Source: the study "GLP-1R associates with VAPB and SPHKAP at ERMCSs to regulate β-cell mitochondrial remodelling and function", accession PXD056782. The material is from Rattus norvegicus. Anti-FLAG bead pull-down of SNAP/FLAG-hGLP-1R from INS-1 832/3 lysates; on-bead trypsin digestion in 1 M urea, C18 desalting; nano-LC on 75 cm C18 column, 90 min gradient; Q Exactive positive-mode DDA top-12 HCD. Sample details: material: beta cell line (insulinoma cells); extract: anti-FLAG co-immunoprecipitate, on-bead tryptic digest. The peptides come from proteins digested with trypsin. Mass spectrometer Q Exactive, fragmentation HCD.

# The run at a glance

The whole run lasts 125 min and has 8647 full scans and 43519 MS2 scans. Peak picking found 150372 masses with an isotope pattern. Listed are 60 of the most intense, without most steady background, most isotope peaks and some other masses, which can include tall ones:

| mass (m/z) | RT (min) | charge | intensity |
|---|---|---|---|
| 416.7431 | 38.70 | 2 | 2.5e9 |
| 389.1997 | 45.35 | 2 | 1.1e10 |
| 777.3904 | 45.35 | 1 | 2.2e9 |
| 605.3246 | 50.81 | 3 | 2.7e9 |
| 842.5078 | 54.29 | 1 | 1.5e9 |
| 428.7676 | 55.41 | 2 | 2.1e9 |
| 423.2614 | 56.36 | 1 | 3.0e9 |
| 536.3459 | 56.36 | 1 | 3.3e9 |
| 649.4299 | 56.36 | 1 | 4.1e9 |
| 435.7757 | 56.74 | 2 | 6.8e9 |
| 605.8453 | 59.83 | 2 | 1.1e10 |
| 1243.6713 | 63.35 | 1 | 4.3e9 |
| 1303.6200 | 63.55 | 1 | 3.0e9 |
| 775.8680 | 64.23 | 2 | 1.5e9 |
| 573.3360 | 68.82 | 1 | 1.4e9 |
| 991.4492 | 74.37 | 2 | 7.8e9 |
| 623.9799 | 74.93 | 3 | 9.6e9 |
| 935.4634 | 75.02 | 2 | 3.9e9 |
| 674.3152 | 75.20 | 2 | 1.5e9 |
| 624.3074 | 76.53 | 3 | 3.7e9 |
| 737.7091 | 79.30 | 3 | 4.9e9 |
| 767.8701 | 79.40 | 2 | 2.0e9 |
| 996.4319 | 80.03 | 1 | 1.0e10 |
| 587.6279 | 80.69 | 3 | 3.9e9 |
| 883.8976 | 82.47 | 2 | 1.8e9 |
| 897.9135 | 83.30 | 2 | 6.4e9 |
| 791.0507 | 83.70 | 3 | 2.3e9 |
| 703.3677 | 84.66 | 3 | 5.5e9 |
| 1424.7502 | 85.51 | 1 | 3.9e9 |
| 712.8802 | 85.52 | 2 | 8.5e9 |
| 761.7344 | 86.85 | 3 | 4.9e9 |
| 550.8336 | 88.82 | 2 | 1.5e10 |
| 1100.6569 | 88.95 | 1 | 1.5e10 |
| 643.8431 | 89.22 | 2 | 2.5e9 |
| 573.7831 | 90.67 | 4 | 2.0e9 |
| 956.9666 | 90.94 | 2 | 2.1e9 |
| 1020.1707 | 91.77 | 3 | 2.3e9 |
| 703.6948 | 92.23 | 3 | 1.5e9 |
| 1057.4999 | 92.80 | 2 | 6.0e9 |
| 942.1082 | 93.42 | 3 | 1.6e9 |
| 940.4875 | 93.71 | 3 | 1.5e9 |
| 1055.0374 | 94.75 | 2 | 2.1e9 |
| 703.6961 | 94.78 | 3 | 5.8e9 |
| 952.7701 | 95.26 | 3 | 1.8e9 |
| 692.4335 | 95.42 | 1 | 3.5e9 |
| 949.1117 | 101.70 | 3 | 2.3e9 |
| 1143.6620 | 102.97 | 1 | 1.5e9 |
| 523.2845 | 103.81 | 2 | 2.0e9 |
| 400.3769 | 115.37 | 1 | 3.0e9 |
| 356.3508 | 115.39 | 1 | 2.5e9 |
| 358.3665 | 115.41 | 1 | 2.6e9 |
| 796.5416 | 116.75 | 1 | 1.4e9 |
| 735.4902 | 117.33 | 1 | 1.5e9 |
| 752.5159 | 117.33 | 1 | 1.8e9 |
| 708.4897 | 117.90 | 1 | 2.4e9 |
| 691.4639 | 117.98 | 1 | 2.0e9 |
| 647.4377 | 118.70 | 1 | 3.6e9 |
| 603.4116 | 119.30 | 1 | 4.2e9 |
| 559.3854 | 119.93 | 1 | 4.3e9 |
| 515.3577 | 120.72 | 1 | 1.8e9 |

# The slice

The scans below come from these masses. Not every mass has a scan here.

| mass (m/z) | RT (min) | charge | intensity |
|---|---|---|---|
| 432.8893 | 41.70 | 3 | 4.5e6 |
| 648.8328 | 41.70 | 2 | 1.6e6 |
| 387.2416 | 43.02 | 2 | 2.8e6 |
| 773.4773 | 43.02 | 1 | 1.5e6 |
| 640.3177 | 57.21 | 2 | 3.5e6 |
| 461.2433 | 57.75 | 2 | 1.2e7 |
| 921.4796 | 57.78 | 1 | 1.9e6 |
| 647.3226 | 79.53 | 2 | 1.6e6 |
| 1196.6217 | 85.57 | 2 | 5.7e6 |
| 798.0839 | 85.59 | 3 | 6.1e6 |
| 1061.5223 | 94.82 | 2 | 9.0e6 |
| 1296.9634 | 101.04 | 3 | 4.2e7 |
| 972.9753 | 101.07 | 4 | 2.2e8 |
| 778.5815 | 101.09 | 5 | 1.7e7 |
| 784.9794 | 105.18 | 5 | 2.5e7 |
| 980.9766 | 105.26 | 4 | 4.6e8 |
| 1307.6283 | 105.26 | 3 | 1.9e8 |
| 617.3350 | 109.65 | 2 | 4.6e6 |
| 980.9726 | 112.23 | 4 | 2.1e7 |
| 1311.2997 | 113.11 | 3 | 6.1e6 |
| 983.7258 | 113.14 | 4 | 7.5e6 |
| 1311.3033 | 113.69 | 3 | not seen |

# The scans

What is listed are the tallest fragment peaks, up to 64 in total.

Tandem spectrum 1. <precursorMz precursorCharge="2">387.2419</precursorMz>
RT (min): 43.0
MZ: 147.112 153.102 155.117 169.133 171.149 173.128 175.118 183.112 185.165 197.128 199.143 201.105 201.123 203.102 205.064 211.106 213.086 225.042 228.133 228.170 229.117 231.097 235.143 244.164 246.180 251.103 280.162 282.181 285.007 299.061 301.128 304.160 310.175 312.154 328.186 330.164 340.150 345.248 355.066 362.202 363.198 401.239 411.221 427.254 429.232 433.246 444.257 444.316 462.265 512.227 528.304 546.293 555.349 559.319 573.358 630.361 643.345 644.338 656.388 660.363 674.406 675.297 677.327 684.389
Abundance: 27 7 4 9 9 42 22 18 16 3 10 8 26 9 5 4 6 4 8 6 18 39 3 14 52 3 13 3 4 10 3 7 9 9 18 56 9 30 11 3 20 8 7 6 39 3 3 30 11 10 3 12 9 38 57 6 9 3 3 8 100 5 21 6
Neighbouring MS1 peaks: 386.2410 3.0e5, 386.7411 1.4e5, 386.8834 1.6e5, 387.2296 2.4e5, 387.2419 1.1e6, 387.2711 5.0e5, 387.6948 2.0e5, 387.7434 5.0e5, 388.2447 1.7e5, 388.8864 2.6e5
Fragment matches:
| m/z | ion |
|---|---|
| 147.112 | y1 |
| 246.180 | y2 |
| 345.248 | y3 |
| 444.316 | y4 |
| 573.358 | y5 |
| 674.406 | y6 |
| 201.123 | b2 |
| 330.164 | b3 |
| 429.232 | b4 |
| 528.304 | b5 |
| 228.170 | y2-H2O |
| 555.349 | y5-H2O |
| 656.388 | y6-H2O |
| 183.112 | b2-H2O |
| 312.154 | b3-H2O |
| 411.221 | b4-H2O |
| 173.128 | a2 |
| 401.239 | a4 |
| 171.149 | internal VV-CO |
| 199.143 | internal VV |
| 203.102 | internal TE-CO |
| 211.106 | internal EV-H2O |
| 213.086 | internal TE-H2O |
| 229.117 | internal EV |
| 231.097 | internal TE |
| 310.175 | internal EVV-H2O |
| 328.186 | internal EVV |
| 427.254 | internal EVVV |
Top candidate: VTEVVVK
Match probability: 0.99

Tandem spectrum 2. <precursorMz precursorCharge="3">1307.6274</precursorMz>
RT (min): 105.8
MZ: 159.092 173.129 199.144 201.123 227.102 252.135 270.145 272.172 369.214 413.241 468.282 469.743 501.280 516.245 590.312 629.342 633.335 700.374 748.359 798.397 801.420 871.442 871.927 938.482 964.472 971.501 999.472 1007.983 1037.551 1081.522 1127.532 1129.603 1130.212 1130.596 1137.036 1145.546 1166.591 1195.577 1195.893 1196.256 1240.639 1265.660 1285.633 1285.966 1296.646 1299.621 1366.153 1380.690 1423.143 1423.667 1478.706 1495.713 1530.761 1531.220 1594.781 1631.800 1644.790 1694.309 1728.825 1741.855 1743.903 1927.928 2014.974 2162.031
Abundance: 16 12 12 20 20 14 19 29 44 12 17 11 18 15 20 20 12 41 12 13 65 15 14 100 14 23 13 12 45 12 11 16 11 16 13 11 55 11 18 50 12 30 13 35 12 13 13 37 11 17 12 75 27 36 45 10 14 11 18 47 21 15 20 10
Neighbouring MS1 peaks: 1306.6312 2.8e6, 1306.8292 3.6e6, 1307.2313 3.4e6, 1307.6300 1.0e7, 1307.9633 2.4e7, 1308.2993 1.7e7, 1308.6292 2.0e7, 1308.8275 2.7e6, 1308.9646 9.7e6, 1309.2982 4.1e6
Fragment matches:
| m/z | ion |
|---|---|
| 272.172 | y2 |
| 501.280 | y4 |
| 629.342 | y5 |
| 700.374 | y6 |
| 801.420 | y7 |
| 938.482 | y8 |
| 469.743 | y8++ |
| 1037.551 | y9 |
| 1166.591 | y10 |
| 1265.660 | y11 |
| 1380.690 | y12 |
| 1495.713 | y13 |
| 1594.781 | y14 |
| 1741.855 | y15 |
| 871.442 | y15++ |
| 1927.928 | y16 |
| 964.472 | y16++ |
| 2014.974 | y17 |
| 1007.983 | y17++ |
| 2162.031 | y18 |
| 1081.522 | y18++ |
| 1145.546 | y19++ |
| 1423.143 | y24++ |
| 1644.790 | y28++ |
| 1694.309 | y29++ |
| 201.123 | b2 |
| 633.335 | b6 |
| 748.359 | b7 |
| 1631.800 | b15 |
| 1478.706 | y13-NH3 |
| 999.472 | y17-NH3++ |
| 1137.036 | y19-NH3++ |
| 1299.621 | y22-NH3++ |
| 516.245 | b5-H2O |
| 173.129 | a2 |
| 199.144 | internal VV |
| 227.102 | internal PE |
| 413.241 | internal VVVD |
| 159.092 | immonium W |
Top candidate: VTC[Dioxidation]VVVDISKDDPEVQFSWFVDDVEVHTAQTQPR
Match probability: 0.85

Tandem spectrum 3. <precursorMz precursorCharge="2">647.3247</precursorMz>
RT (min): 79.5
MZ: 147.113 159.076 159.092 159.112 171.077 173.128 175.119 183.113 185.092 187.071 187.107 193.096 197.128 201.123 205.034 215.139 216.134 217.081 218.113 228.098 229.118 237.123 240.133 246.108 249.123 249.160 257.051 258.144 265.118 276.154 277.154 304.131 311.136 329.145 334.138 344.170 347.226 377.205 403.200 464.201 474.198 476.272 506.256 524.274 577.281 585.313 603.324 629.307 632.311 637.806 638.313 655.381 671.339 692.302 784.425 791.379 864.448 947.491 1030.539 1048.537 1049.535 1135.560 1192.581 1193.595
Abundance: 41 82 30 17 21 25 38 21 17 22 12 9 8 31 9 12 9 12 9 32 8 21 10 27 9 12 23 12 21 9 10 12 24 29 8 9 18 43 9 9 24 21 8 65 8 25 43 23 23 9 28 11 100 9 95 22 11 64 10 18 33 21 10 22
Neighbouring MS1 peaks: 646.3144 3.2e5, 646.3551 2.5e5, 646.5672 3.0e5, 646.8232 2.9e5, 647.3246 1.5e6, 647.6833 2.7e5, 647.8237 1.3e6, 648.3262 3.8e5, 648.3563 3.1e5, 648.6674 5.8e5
Fragment matches:
| m/z | ion |
|---|---|
| 147.113 | y1 |
| 276.154 | y2 |
| 377.205 | y3 |
| 524.274 | y4 |
| 671.339 | y5 |
| 784.425 | y6 |
| 947.491 | y7 |
| 1048.537 | y8 |
| 1135.560 | y9 |
| 1192.581 | y10 |
| 159.076 | b2 |
| 246.108 | b3 |
| 258.144 | y2-H2O |
| 506.256 | y4-H2O |
| 1030.539 | y8-H2O |
| 228.098 | b3-H2O |
| 329.145 | b4-H2O |
| 218.113 | a3 |
| 638.313 | parent-H2O++ |
| 237.123 | internal TY-CO |
| 249.123 | internal FT |
| 249.160 | internal YI-CO |
| 265.118 | internal TY |
| 277.154 | internal YI |
Top candidate: TGSTYIFFTEK
Match probability: 0.99

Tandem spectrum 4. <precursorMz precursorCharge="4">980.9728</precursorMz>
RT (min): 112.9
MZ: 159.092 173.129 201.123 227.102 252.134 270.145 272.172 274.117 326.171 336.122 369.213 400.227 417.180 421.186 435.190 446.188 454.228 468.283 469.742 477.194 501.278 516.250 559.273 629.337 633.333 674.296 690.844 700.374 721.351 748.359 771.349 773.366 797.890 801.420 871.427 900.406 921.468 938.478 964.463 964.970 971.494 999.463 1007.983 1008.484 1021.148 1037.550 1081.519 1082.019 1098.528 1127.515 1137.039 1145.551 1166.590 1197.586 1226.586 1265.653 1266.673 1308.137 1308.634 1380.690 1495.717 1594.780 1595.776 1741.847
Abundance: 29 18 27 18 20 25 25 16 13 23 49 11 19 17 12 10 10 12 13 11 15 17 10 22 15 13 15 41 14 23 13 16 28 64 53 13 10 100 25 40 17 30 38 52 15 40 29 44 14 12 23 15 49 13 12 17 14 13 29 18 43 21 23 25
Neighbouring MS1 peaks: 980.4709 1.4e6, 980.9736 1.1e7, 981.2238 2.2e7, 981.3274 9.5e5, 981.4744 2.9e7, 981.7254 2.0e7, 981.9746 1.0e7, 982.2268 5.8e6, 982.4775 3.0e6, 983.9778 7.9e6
The same neutral mass as scan 2, at another charge, but 7 min later. Recurring here: scan 2's y13, y14, y15, y15++, y16++, y17++, y18++ and y19++.
Fragment matches:
| m/z | ion |
|---|---|
| 272.172 | y2 |
| 400.227 | y3 |
| 501.278 | y4 |
| 629.337 | y5 |
| 700.374 | y6 |
| 801.420 | y7 |
| 938.478 | y8 |
| 469.742 | y8++ |
| 1037.550 | y9 |
| 1166.590 | y10 |
| 1265.653 | y11 |
| 1380.690 | y12 |
| 690.844 | y12++ |
| 1495.717 | y13 |
| 1594.780 | y14 |
| 797.890 | y14++ |
| 1741.847 | y15 |
| 871.427 | y15++ |
| 964.463 | y16++ |
| 1007.983 | y17++ |
| 1081.519 | y18++ |
| 721.351 | y18+++ |
| 1145.551 | y19++ |
| 1308.137 | y22++ |
| 201.123 | b2 |
| 336.122 | b3 |
| 435.190 | b4 |
| 633.333 | b6 |
| 748.359 | b7 |
| 999.463 | y17-NH3++ |
| 1137.039 | y19-NH3++ |
| 417.180 | b4-H2O |
| 516.250 | b5-H2O |
| 173.129 | a2 |
| 227.102 | internal PE |
| 274.117 | internal SW |
| 326.171 | internal PEV |
| 421.186 | internal FSW |
| 446.188 | internal SKDD |
| 454.228 | internal PEVQ |
| 477.194 | internal FVDD |
| 159.092 | immonium W |
| 964.970 | y16++ M+1 |
| 1008.484 | y17++ M+1 |
| 1082.019 | y18++ M+1 |
| 1308.634 | y22++ M+1 |
| 1595.776 | y14 M+1 |
Top candidate: VTC[Dioxidation]VVVDISKDDPEVQFSWFVDDVEVHTAQTQPR
Match probability: 0.90

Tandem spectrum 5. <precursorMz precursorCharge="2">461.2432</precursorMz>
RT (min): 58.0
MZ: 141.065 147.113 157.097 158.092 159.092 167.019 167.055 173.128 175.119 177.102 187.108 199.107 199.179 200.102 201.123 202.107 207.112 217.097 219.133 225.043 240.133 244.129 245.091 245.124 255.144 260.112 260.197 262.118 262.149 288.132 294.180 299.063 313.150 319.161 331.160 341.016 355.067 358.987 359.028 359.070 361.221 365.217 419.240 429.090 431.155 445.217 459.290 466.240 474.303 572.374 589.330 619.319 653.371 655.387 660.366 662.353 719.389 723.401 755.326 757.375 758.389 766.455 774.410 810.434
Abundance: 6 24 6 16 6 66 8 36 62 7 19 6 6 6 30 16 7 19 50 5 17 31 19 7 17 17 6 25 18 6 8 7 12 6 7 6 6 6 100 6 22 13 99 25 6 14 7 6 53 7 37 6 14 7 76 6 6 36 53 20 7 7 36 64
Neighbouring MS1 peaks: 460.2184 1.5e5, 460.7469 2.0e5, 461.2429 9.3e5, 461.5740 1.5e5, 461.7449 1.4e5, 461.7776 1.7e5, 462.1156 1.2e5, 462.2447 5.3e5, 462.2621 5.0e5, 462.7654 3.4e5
Fragment matches:
| m/z | ion |
|---|---|
| 175.119 | y1 |
| 262.149 | y2 |
| 361.221 | y3 |
| 474.303 | y4 |
| 589.330 | y5 |
| 660.366 | y6 |
| 774.410 | y7 |
| 262.118 | b2 |
| 158.092 | y1-NH3 |
| 245.124 | y2-NH3 |
| 245.091 | b2-NH3 |
| 431.155 | b4-NH3 |
Top candidate: FNADLVSR
Match probability: 0.99

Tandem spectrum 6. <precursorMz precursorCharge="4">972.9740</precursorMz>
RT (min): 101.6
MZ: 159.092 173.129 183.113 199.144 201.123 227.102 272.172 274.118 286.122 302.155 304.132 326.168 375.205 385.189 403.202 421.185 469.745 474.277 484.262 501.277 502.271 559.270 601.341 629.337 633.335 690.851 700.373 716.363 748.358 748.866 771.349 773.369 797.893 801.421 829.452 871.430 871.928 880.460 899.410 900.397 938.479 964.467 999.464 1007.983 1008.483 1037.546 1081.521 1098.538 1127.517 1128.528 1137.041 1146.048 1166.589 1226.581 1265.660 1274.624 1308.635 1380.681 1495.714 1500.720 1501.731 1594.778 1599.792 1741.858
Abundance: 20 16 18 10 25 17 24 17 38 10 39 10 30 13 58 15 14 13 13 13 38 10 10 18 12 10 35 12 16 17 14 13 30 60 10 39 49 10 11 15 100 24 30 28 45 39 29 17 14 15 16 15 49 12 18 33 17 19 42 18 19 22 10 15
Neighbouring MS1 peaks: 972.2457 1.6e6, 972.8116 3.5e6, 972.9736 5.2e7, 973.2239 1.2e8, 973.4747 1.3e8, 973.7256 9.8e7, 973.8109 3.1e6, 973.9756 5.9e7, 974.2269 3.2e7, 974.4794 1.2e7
Relative to scan 2, the neutral mass is about 31.99 Da lighter. Recurring here: that scan's y12, y13, y14, y15, y15++, y16++, y17++ and y18++. Moved by the same mass: that scan's b6 to 601.341, b7 to 716.363, b15 to 1599.792.
Fragment matches:
| m/z | ion |
|---|---|
| 272.172 | y2 |
| 501.277 | y4 |
| 629.337 | y5 |
| 700.373 | y6 |
| 801.421 | y7 |
| 938.479 | y8 |
| 469.745 | y8++ |
| 1037.546 | y9 |
| 1166.589 | y10 |
| 1265.660 | y11 |
| 633.335 | y11++ |
| 1380.681 | y12 |
| 690.851 | y12++ |
| 1495.714 | y13 |
| 748.358 | y13++ |
| 1594.778 | y14 |
| 797.893 | y14++ |
| 1741.858 | y15 |
| 871.430 | y15++ |
| 964.467 | y16++ |
| 1007.983 | y17++ |
| 1081.521 | y18++ |
| 201.123 | b2 |
| 304.132 | b3 |
| 403.202 | b4 |
| 502.271 | b5 |
| 601.341 | b6 |
| 716.363 | b7 |
| 829.452 | b8 |
| 1274.624 | b12 |
| 1500.720 | b14 |
| 1599.792 | b15 |
| 999.464 | y17-NH3++ |
| 1137.041 | y19-NH3++ |
| 183.113 | b2-H2O |
| 286.122 | b3-H2O |
| 385.189 | b4-H2O |
| 484.262 | b5-H2O |
| 173.129 | a2 |
| 375.205 | a4 |
| 474.277 | a5 |
| 199.144 | internal VV |
| 227.102 | internal PE |
| 274.118 | internal SW |
| 302.155 | internal CVV |
| 326.168 | internal PEV |
| 421.185 | internal FSW |
| 159.092 | immonium W |
| 748.866 | y13++ M+1 |
| 871.928 | y15++ M+1 |
| 1008.483 | y17++ M+1 |
| 1501.731 | b14 M+1 |
Top candidate: VTCVVVDISKDDPEVQFSWFVDDVEVHTAQTQPR
Match probability: 0.99

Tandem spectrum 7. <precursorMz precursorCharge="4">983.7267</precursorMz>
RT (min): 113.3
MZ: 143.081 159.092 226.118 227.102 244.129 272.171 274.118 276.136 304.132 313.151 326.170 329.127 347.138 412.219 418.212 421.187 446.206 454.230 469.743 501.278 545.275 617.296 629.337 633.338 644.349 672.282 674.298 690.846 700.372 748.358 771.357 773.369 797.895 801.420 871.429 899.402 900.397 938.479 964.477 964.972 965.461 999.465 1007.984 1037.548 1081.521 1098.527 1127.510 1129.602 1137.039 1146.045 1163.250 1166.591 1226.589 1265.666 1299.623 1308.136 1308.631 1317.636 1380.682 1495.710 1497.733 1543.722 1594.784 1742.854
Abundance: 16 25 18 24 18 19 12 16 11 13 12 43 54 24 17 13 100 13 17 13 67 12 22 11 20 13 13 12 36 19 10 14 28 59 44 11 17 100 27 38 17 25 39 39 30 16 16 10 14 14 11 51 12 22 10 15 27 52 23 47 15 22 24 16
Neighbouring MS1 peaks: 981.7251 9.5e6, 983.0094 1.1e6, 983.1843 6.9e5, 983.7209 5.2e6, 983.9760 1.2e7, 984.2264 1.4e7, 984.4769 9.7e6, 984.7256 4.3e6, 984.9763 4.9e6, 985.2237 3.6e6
Relative to scan 6, this peptide measures about 43.01 Da heavier. Recurring here: scan 6's y13, y13++, y14, y14++, y15++, y16++, y17++ and y18++. Moved by the same mass: scan 6's b2 to 244.129, b3 to 347.138, b4 to 446.206, b5 to 545.275, b6 to 644.349.
Fragment matches:
| m/z | ion |
|---|---|
| 272.171 | y2 |
| 501.278 | y4 |
| 629.337 | y5 |
| 700.372 | y6 |
| 801.420 | y7 |
| 938.479 | y8 |
| 469.743 | y8++ |
| 1037.548 | y9 |
| 1166.591 | y10 |
| 1265.666 | y11 |
| 633.338 | y11++ |
| 1380.682 | y12 |
| 690.846 | y12++ |
| 1495.710 | y13 |
| 748.358 | y13++ |
| 1594.784 | y14 |
| 797.895 | y14++ |
| 871.429 | y15++ |
| 964.477 | y16++ |
| 1007.984 | y17++ |
| 1081.521 | y18++ |
| 1308.136 | y22++ |
| 143.081 | b1 |
| 244.129 | b2 |
| 347.138 | b3 |
| 446.206 | b4 |
| 545.275 | b5 |
| 644.349 | b6 |
| 1317.636 | b12 |
| 1543.722 | b14 |
| 999.465 | y17-NH3++ |
| 1137.039 | y19-NH3++ |
| 226.118 | b2-H2O |
| 329.127 | b3-H2O |
| 1299.623 | b12-H2O |
| 418.212 | a4 |
| 227.102 | internal PE |
| 274.118 | internal SW |
| 276.136 | internal QF |
| 304.132 | internal TCV |
| 326.170 | internal PEV |
| 421.187 | internal FSW |
| 454.230 | internal PEVQ |
| 159.092 | immonium W |
| 964.972 | y16++ M+1 |
| 1308.631 | y22++ M+1 |
Top candidate: [Carbamyl]-VTCVVVDISKDDPEVQFSWFVDDVEVHTAQTQPR
Match probability: 0.90

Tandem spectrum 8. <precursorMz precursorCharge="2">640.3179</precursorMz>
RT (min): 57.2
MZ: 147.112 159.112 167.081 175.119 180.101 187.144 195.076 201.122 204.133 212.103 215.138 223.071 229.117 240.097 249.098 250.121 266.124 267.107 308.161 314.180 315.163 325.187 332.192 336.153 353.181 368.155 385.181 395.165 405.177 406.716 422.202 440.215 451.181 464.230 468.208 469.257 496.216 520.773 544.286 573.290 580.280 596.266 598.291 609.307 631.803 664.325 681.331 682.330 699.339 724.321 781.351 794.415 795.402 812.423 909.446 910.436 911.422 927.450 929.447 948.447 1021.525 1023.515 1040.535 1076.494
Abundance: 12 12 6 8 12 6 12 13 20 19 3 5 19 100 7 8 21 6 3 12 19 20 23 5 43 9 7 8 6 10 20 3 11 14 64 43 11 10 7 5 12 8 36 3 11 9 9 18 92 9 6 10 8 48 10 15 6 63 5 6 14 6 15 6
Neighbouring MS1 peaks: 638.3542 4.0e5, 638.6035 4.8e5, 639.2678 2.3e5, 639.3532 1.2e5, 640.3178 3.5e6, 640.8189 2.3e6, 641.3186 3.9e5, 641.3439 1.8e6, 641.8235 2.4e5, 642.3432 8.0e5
Fragment matches:
| m/z | ion |
|---|---|
| 147.112 | y1 |
| 204.133 | y2 |
| 332.192 | y3 |
| 598.291 | y5 |
| 699.339 | y6 |
| 812.423 | y7 |
| 406.716 | y7++ |
| 927.450 | y8 |
| 464.230 | y8++ |
| 1040.535 | y9 |
| 520.773 | y9++ |
| 240.097 | b2 |
| 353.181 | b3 |
| 468.208 | b4 |
| 948.447 | b8 |
| 1076.494 | b9 |
| 314.180 | y3-H2O |
| 315.163 | y3-NH3 |
| 580.280 | y5-H2O |
| 681.331 | y6-H2O |
| 794.415 | y7-H2O |
| 795.402 | y7-NH3 |
| 909.446 | y8-H2O |
| 1023.515 | y9-NH3 |
| 223.071 | b2-NH3 |
| 336.153 | b3-NH3 |
| 451.181 | b4-NH3 |
| 664.325 | b6-H2O |
| 212.103 | a2 |
| 325.187 | a3 |
| 440.215 | a4 |
| 631.803 | parent-NH3++ |
| 187.144 | internal LT-CO |
| 201.122 | internal LD-CO |
| 215.138 | internal LT |
| 229.117 | internal LD |
| 249.098 | internal EH-H2O |
| 266.124 | internal HQ |
| 267.107 | internal EH |
| 368.155 | internal TEH |
| 395.165 | internal EHQ |
| 496.216 | internal TEHQ |
Top candidate: [Gln->pyro-Glu]-QQLDLTEHQGK
Match probability: 0.99

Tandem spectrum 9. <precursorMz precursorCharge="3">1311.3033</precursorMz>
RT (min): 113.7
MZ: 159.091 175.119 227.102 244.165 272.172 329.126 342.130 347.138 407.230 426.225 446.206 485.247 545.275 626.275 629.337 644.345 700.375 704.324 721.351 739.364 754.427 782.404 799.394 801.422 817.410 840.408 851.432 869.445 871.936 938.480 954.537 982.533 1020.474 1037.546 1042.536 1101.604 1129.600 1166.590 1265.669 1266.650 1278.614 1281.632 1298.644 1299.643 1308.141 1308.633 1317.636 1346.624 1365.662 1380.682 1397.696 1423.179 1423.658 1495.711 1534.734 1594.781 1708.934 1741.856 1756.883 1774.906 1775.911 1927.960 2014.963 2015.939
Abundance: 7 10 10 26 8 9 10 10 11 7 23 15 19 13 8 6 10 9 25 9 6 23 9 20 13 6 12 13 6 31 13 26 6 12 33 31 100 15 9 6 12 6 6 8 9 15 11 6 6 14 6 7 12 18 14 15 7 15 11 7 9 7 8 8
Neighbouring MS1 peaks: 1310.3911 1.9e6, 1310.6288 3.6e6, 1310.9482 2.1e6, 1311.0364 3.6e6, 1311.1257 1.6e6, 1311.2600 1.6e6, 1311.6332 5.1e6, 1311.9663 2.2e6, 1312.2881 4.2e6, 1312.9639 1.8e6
The same neutral mass as scan 7, at another charge and at about the same time. Shared peaks include that scan's y8, y9, y10, y11, y12, y13, y14 and y22++.
Fragment matches:
| m/z | ion |
|---|---|
| 175.119 | y1 |
| 272.172 | y2 |
| 629.337 | y5 |
| 700.375 | y6 |
| 801.422 | y7 |
| 938.480 | y8 |
| 1037.546 | y9 |
| 1166.590 | y10 |
| 1265.669 | y11 |
| 1380.682 | y12 |
| 1495.711 | y13 |
| 1594.781 | y14 |
| 1741.856 | y15 |
| 2014.963 | y17 |
| 1308.141 | y22++ |
| 347.138 | b3 |
| 446.206 | b4 |
| 545.275 | b5 |
| 644.345 | b6 |
| 1317.636 | b12 |
| 739.364 | y13-H2O++ |
| 329.126 | b3-H2O |
| 342.130 | internal DPE |
| 159.091 | immonium W |
| 1308.633 | y22++ M+1 |
Top candidate: [Carbamyl]-VTCVVVDISKDDPEVQFSWFVDDVEVHTAQTQPR
Match probability: 0.90

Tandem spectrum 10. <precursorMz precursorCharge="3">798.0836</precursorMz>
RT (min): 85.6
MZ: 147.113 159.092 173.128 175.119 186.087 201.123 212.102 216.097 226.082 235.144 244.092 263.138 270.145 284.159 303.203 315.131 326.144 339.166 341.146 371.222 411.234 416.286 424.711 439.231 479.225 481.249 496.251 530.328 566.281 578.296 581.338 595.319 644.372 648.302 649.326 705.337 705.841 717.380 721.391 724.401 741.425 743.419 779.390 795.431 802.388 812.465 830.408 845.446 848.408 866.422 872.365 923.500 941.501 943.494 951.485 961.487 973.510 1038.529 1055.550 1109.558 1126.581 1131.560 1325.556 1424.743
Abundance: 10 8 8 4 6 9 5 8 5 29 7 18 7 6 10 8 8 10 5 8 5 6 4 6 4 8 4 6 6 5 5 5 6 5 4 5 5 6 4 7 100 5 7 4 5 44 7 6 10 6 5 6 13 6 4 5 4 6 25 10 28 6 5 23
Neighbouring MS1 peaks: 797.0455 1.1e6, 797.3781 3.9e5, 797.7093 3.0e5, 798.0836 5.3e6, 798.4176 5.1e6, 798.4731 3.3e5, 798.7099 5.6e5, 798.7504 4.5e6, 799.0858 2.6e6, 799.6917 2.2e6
Fragment matches:
| m/z | ion |
|---|---|
| 147.113 | y1 |
| 303.203 | y3 |
| 416.286 | y4 |
| 530.328 | y5 |
| 644.372 | y6 |
| 741.425 | y7 |
| 371.222 | y7++ |
| 812.465 | y8 |
| 941.501 | y9 |
| 1055.550 | y10 |
| 1126.581 | y11 |
| 263.138 | b2 |
| 779.390 | b7 |
| 866.422 | b8 |
| 724.401 | y7-NH3 |
| 795.431 | y8-NH3 |
| 923.500 | y9-H2O |
| 1038.529 | y10-NH3 |
| 1109.558 | y11-NH3 |
| 648.302 | b6-H2O |
| 848.408 | b8-H2O |
| 961.487 | b9-H2O |
| 235.144 | a2 |
| 173.128 | internal LS-CO |
| 186.087 | internal AN |
| 201.123 | internal LS |
| 212.102 | internal PN |
| 216.097 | internal SQ |
| 226.082 | internal NE-H2O |
| 244.092 | internal NE |
| 315.131 | internal ANE |
| 326.144 | internal PNN |
| 439.231 | internal PNNL |
| 496.251 | internal PNNLG |
| 595.319 | internal PNNLGV |
Top candidate: VYSQSTLSLSTVANEAPNNLGVK
Match probability: 0.99

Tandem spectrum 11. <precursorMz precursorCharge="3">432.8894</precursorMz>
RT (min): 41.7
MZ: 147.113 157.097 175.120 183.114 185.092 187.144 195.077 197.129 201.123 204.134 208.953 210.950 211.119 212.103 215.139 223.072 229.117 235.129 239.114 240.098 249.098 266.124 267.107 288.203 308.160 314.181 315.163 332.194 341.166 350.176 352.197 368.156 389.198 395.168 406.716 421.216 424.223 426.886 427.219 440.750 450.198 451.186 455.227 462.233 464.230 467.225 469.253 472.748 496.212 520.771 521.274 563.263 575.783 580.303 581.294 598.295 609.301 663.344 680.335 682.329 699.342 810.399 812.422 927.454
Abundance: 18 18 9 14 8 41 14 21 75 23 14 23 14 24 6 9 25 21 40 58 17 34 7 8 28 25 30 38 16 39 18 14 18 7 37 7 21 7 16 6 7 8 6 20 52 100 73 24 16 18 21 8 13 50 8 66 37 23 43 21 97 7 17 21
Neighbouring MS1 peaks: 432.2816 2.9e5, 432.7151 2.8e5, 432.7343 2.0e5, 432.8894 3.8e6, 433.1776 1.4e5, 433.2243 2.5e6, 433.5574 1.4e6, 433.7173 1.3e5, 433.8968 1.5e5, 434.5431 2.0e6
Against scan 8, this peptide measures about 17.03 Da heavier. Shared peaks include that scan's y3, y5, y6, y7, y7++, y8, y8++ and y9++.
Fragment matches:
| m/z | ion |
|---|---|
| 147.113 | y1 |
| 204.134 | y2 |
| 332.194 | y3 |
| 469.253 | y4 |
| 235.129 | y4++ |
| 598.295 | y5 |
| 699.342 | y6 |
| 350.176 | y6++ |
| 812.422 | y7 |
| 406.716 | y7++ |
| 927.454 | y8 |
| 464.230 | y8++ |
| 520.771 | y9++ |
| 575.783 | b10++ |
| 314.181 | y3-H2O |
| 315.163 | y3-NH3 |
| 341.166 | y6-H2O++ |
| 455.227 | y8-H2O++ |
| 239.114 | b2-H2O |
| 240.098 | b2-NH3 |
| 352.197 | b3-H2O |
| 467.225 | b4-H2O |
| 580.303 | b5-H2O |
| 581.294 | b5-NH3 |
| 810.399 | b7-H2O |
| 426.886 | parent-H2O+++ |
| 427.219 | parent-NH3+++ |
| 187.144 | internal LT-CO |
| 197.129 | internal LT-H2O |
| 201.123 | internal LD-CO |
| 215.139 | internal LT |
| 229.117 | internal LD |
| 249.098 | internal EH-H2O |
| 266.124 | internal HQ |
| 267.107 | internal EH |
| 368.156 | internal TEH |
| 395.168 | internal EHQ |
| 496.212 | internal TEHQ |
| 521.274 | y9++ M+1 |
Top candidate: QQLDLTEHQGK
Match probability: 0.99

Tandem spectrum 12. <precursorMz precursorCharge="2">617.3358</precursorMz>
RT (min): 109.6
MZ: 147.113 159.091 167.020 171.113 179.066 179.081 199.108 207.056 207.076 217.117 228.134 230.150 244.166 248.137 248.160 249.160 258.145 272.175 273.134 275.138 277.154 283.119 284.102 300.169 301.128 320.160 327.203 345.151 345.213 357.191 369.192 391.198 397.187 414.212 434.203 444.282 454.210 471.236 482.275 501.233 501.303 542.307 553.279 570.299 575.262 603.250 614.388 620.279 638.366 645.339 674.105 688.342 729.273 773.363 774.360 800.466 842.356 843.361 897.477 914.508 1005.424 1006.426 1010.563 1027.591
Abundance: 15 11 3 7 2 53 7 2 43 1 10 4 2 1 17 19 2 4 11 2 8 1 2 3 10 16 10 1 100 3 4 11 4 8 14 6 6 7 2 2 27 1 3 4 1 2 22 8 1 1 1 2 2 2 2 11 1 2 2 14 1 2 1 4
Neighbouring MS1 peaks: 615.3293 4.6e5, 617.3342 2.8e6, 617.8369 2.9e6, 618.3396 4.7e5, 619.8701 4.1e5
Fragment matches:
| m/z | ion |
|---|---|
| 147.113 | y1 |
| 248.160 | y2 |
| 345.213 | y3 |
| 444.282 | y4 |
| 501.303 | y5 |
| 614.388 | y6 |
| 800.466 | y7 |
| 914.508 | y8 |
| 1027.591 | y9 |
| 207.076 | b1 |
| 320.160 | b2 |
| 434.203 | b3 |
| 620.279 | b4 |
| 230.150 | y2-H2O |
| 327.203 | y3-H2O |
| 897.477 | y8-NH3 |
| 1010.563 | y9-NH3 |
| 603.250 | b4-NH3 |
| 773.363 | b6-NH3 |
| 179.081 | a1 |
| 171.113 | internal IG |
| 199.108 | internal PT |
| 228.134 | internal LN |
| 272.175 | internal WI-CO |
| 273.134 | internal NW-CO |
| 300.169 | internal WI |
| 301.128 | internal NW |
| 357.191 | internal WIG |
| 414.212 | internal LNW |
| 471.236 | internal NWIG |
| 159.091 | immonium W |
Top candidate: [Carbamyl]-YLNWIGVPTK
Match probability: 0.90

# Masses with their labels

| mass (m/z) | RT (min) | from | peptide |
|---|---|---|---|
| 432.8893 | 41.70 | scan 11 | QQLDLTEHQGK |
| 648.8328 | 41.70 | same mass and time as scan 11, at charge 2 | QQLDLTEHQGK |
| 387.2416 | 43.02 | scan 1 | VTEVVVK |
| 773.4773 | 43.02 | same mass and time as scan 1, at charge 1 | VTEVVVK |
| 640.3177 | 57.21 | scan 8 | [Gln->pyro-Glu]-QQLDLTEHQGK |
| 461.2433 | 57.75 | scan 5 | FNADLVSR |
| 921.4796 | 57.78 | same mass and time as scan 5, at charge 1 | FNADLVSR |
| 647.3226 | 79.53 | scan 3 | TGSTYIFFTEK |
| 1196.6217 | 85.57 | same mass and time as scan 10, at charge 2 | VYSQSTLSLSTVANEAPNNLGVK |
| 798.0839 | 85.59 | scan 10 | VYSQSTLSLSTVANEAPNNLGVK |
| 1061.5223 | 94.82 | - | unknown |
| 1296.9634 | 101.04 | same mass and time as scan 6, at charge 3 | VTCVVVDISKDDPEVQFSWFVDDVEVHTAQTQPR |
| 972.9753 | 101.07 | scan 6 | VTCVVVDISKDDPEVQFSWFVDDVEVHTAQTQPR |
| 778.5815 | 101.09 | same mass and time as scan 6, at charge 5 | VTCVVVDISKDDPEVQFSWFVDDVEVHTAQTQPR |
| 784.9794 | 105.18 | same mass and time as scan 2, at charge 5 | VTC[Dioxidation]VVVDISKDDPEVQFSWFVDDVEVHTAQTQPR |
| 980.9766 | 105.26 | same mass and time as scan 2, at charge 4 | VTC[Dioxidation]VVVDISKDDPEVQFSWFVDDVEVHTAQTQPR |
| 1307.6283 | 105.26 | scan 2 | VTC[Dioxidation]VVVDISKDDPEVQFSWFVDDVEVHTAQTQPR |
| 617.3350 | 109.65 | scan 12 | [Carbamyl]-YLNWIGVPTK |
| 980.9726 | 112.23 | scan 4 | VTC[Dioxidation]VVVDISKDDPEVQFSWFVDDVEVHTAQTQPR |
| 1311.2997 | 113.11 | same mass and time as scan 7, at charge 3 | [Carbamyl]-VTCVVVDISKDDPEVQFSWFVDDVEVHTAQTQPR |
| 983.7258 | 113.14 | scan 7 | [Carbamyl]-VTCVVVDISKDDPEVQFSWFVDDVEVHTAQTQPR |
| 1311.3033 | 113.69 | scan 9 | [Carbamyl]-VTCVVVDISKDDPEVQFSWFVDDVEVHTAQTQPR |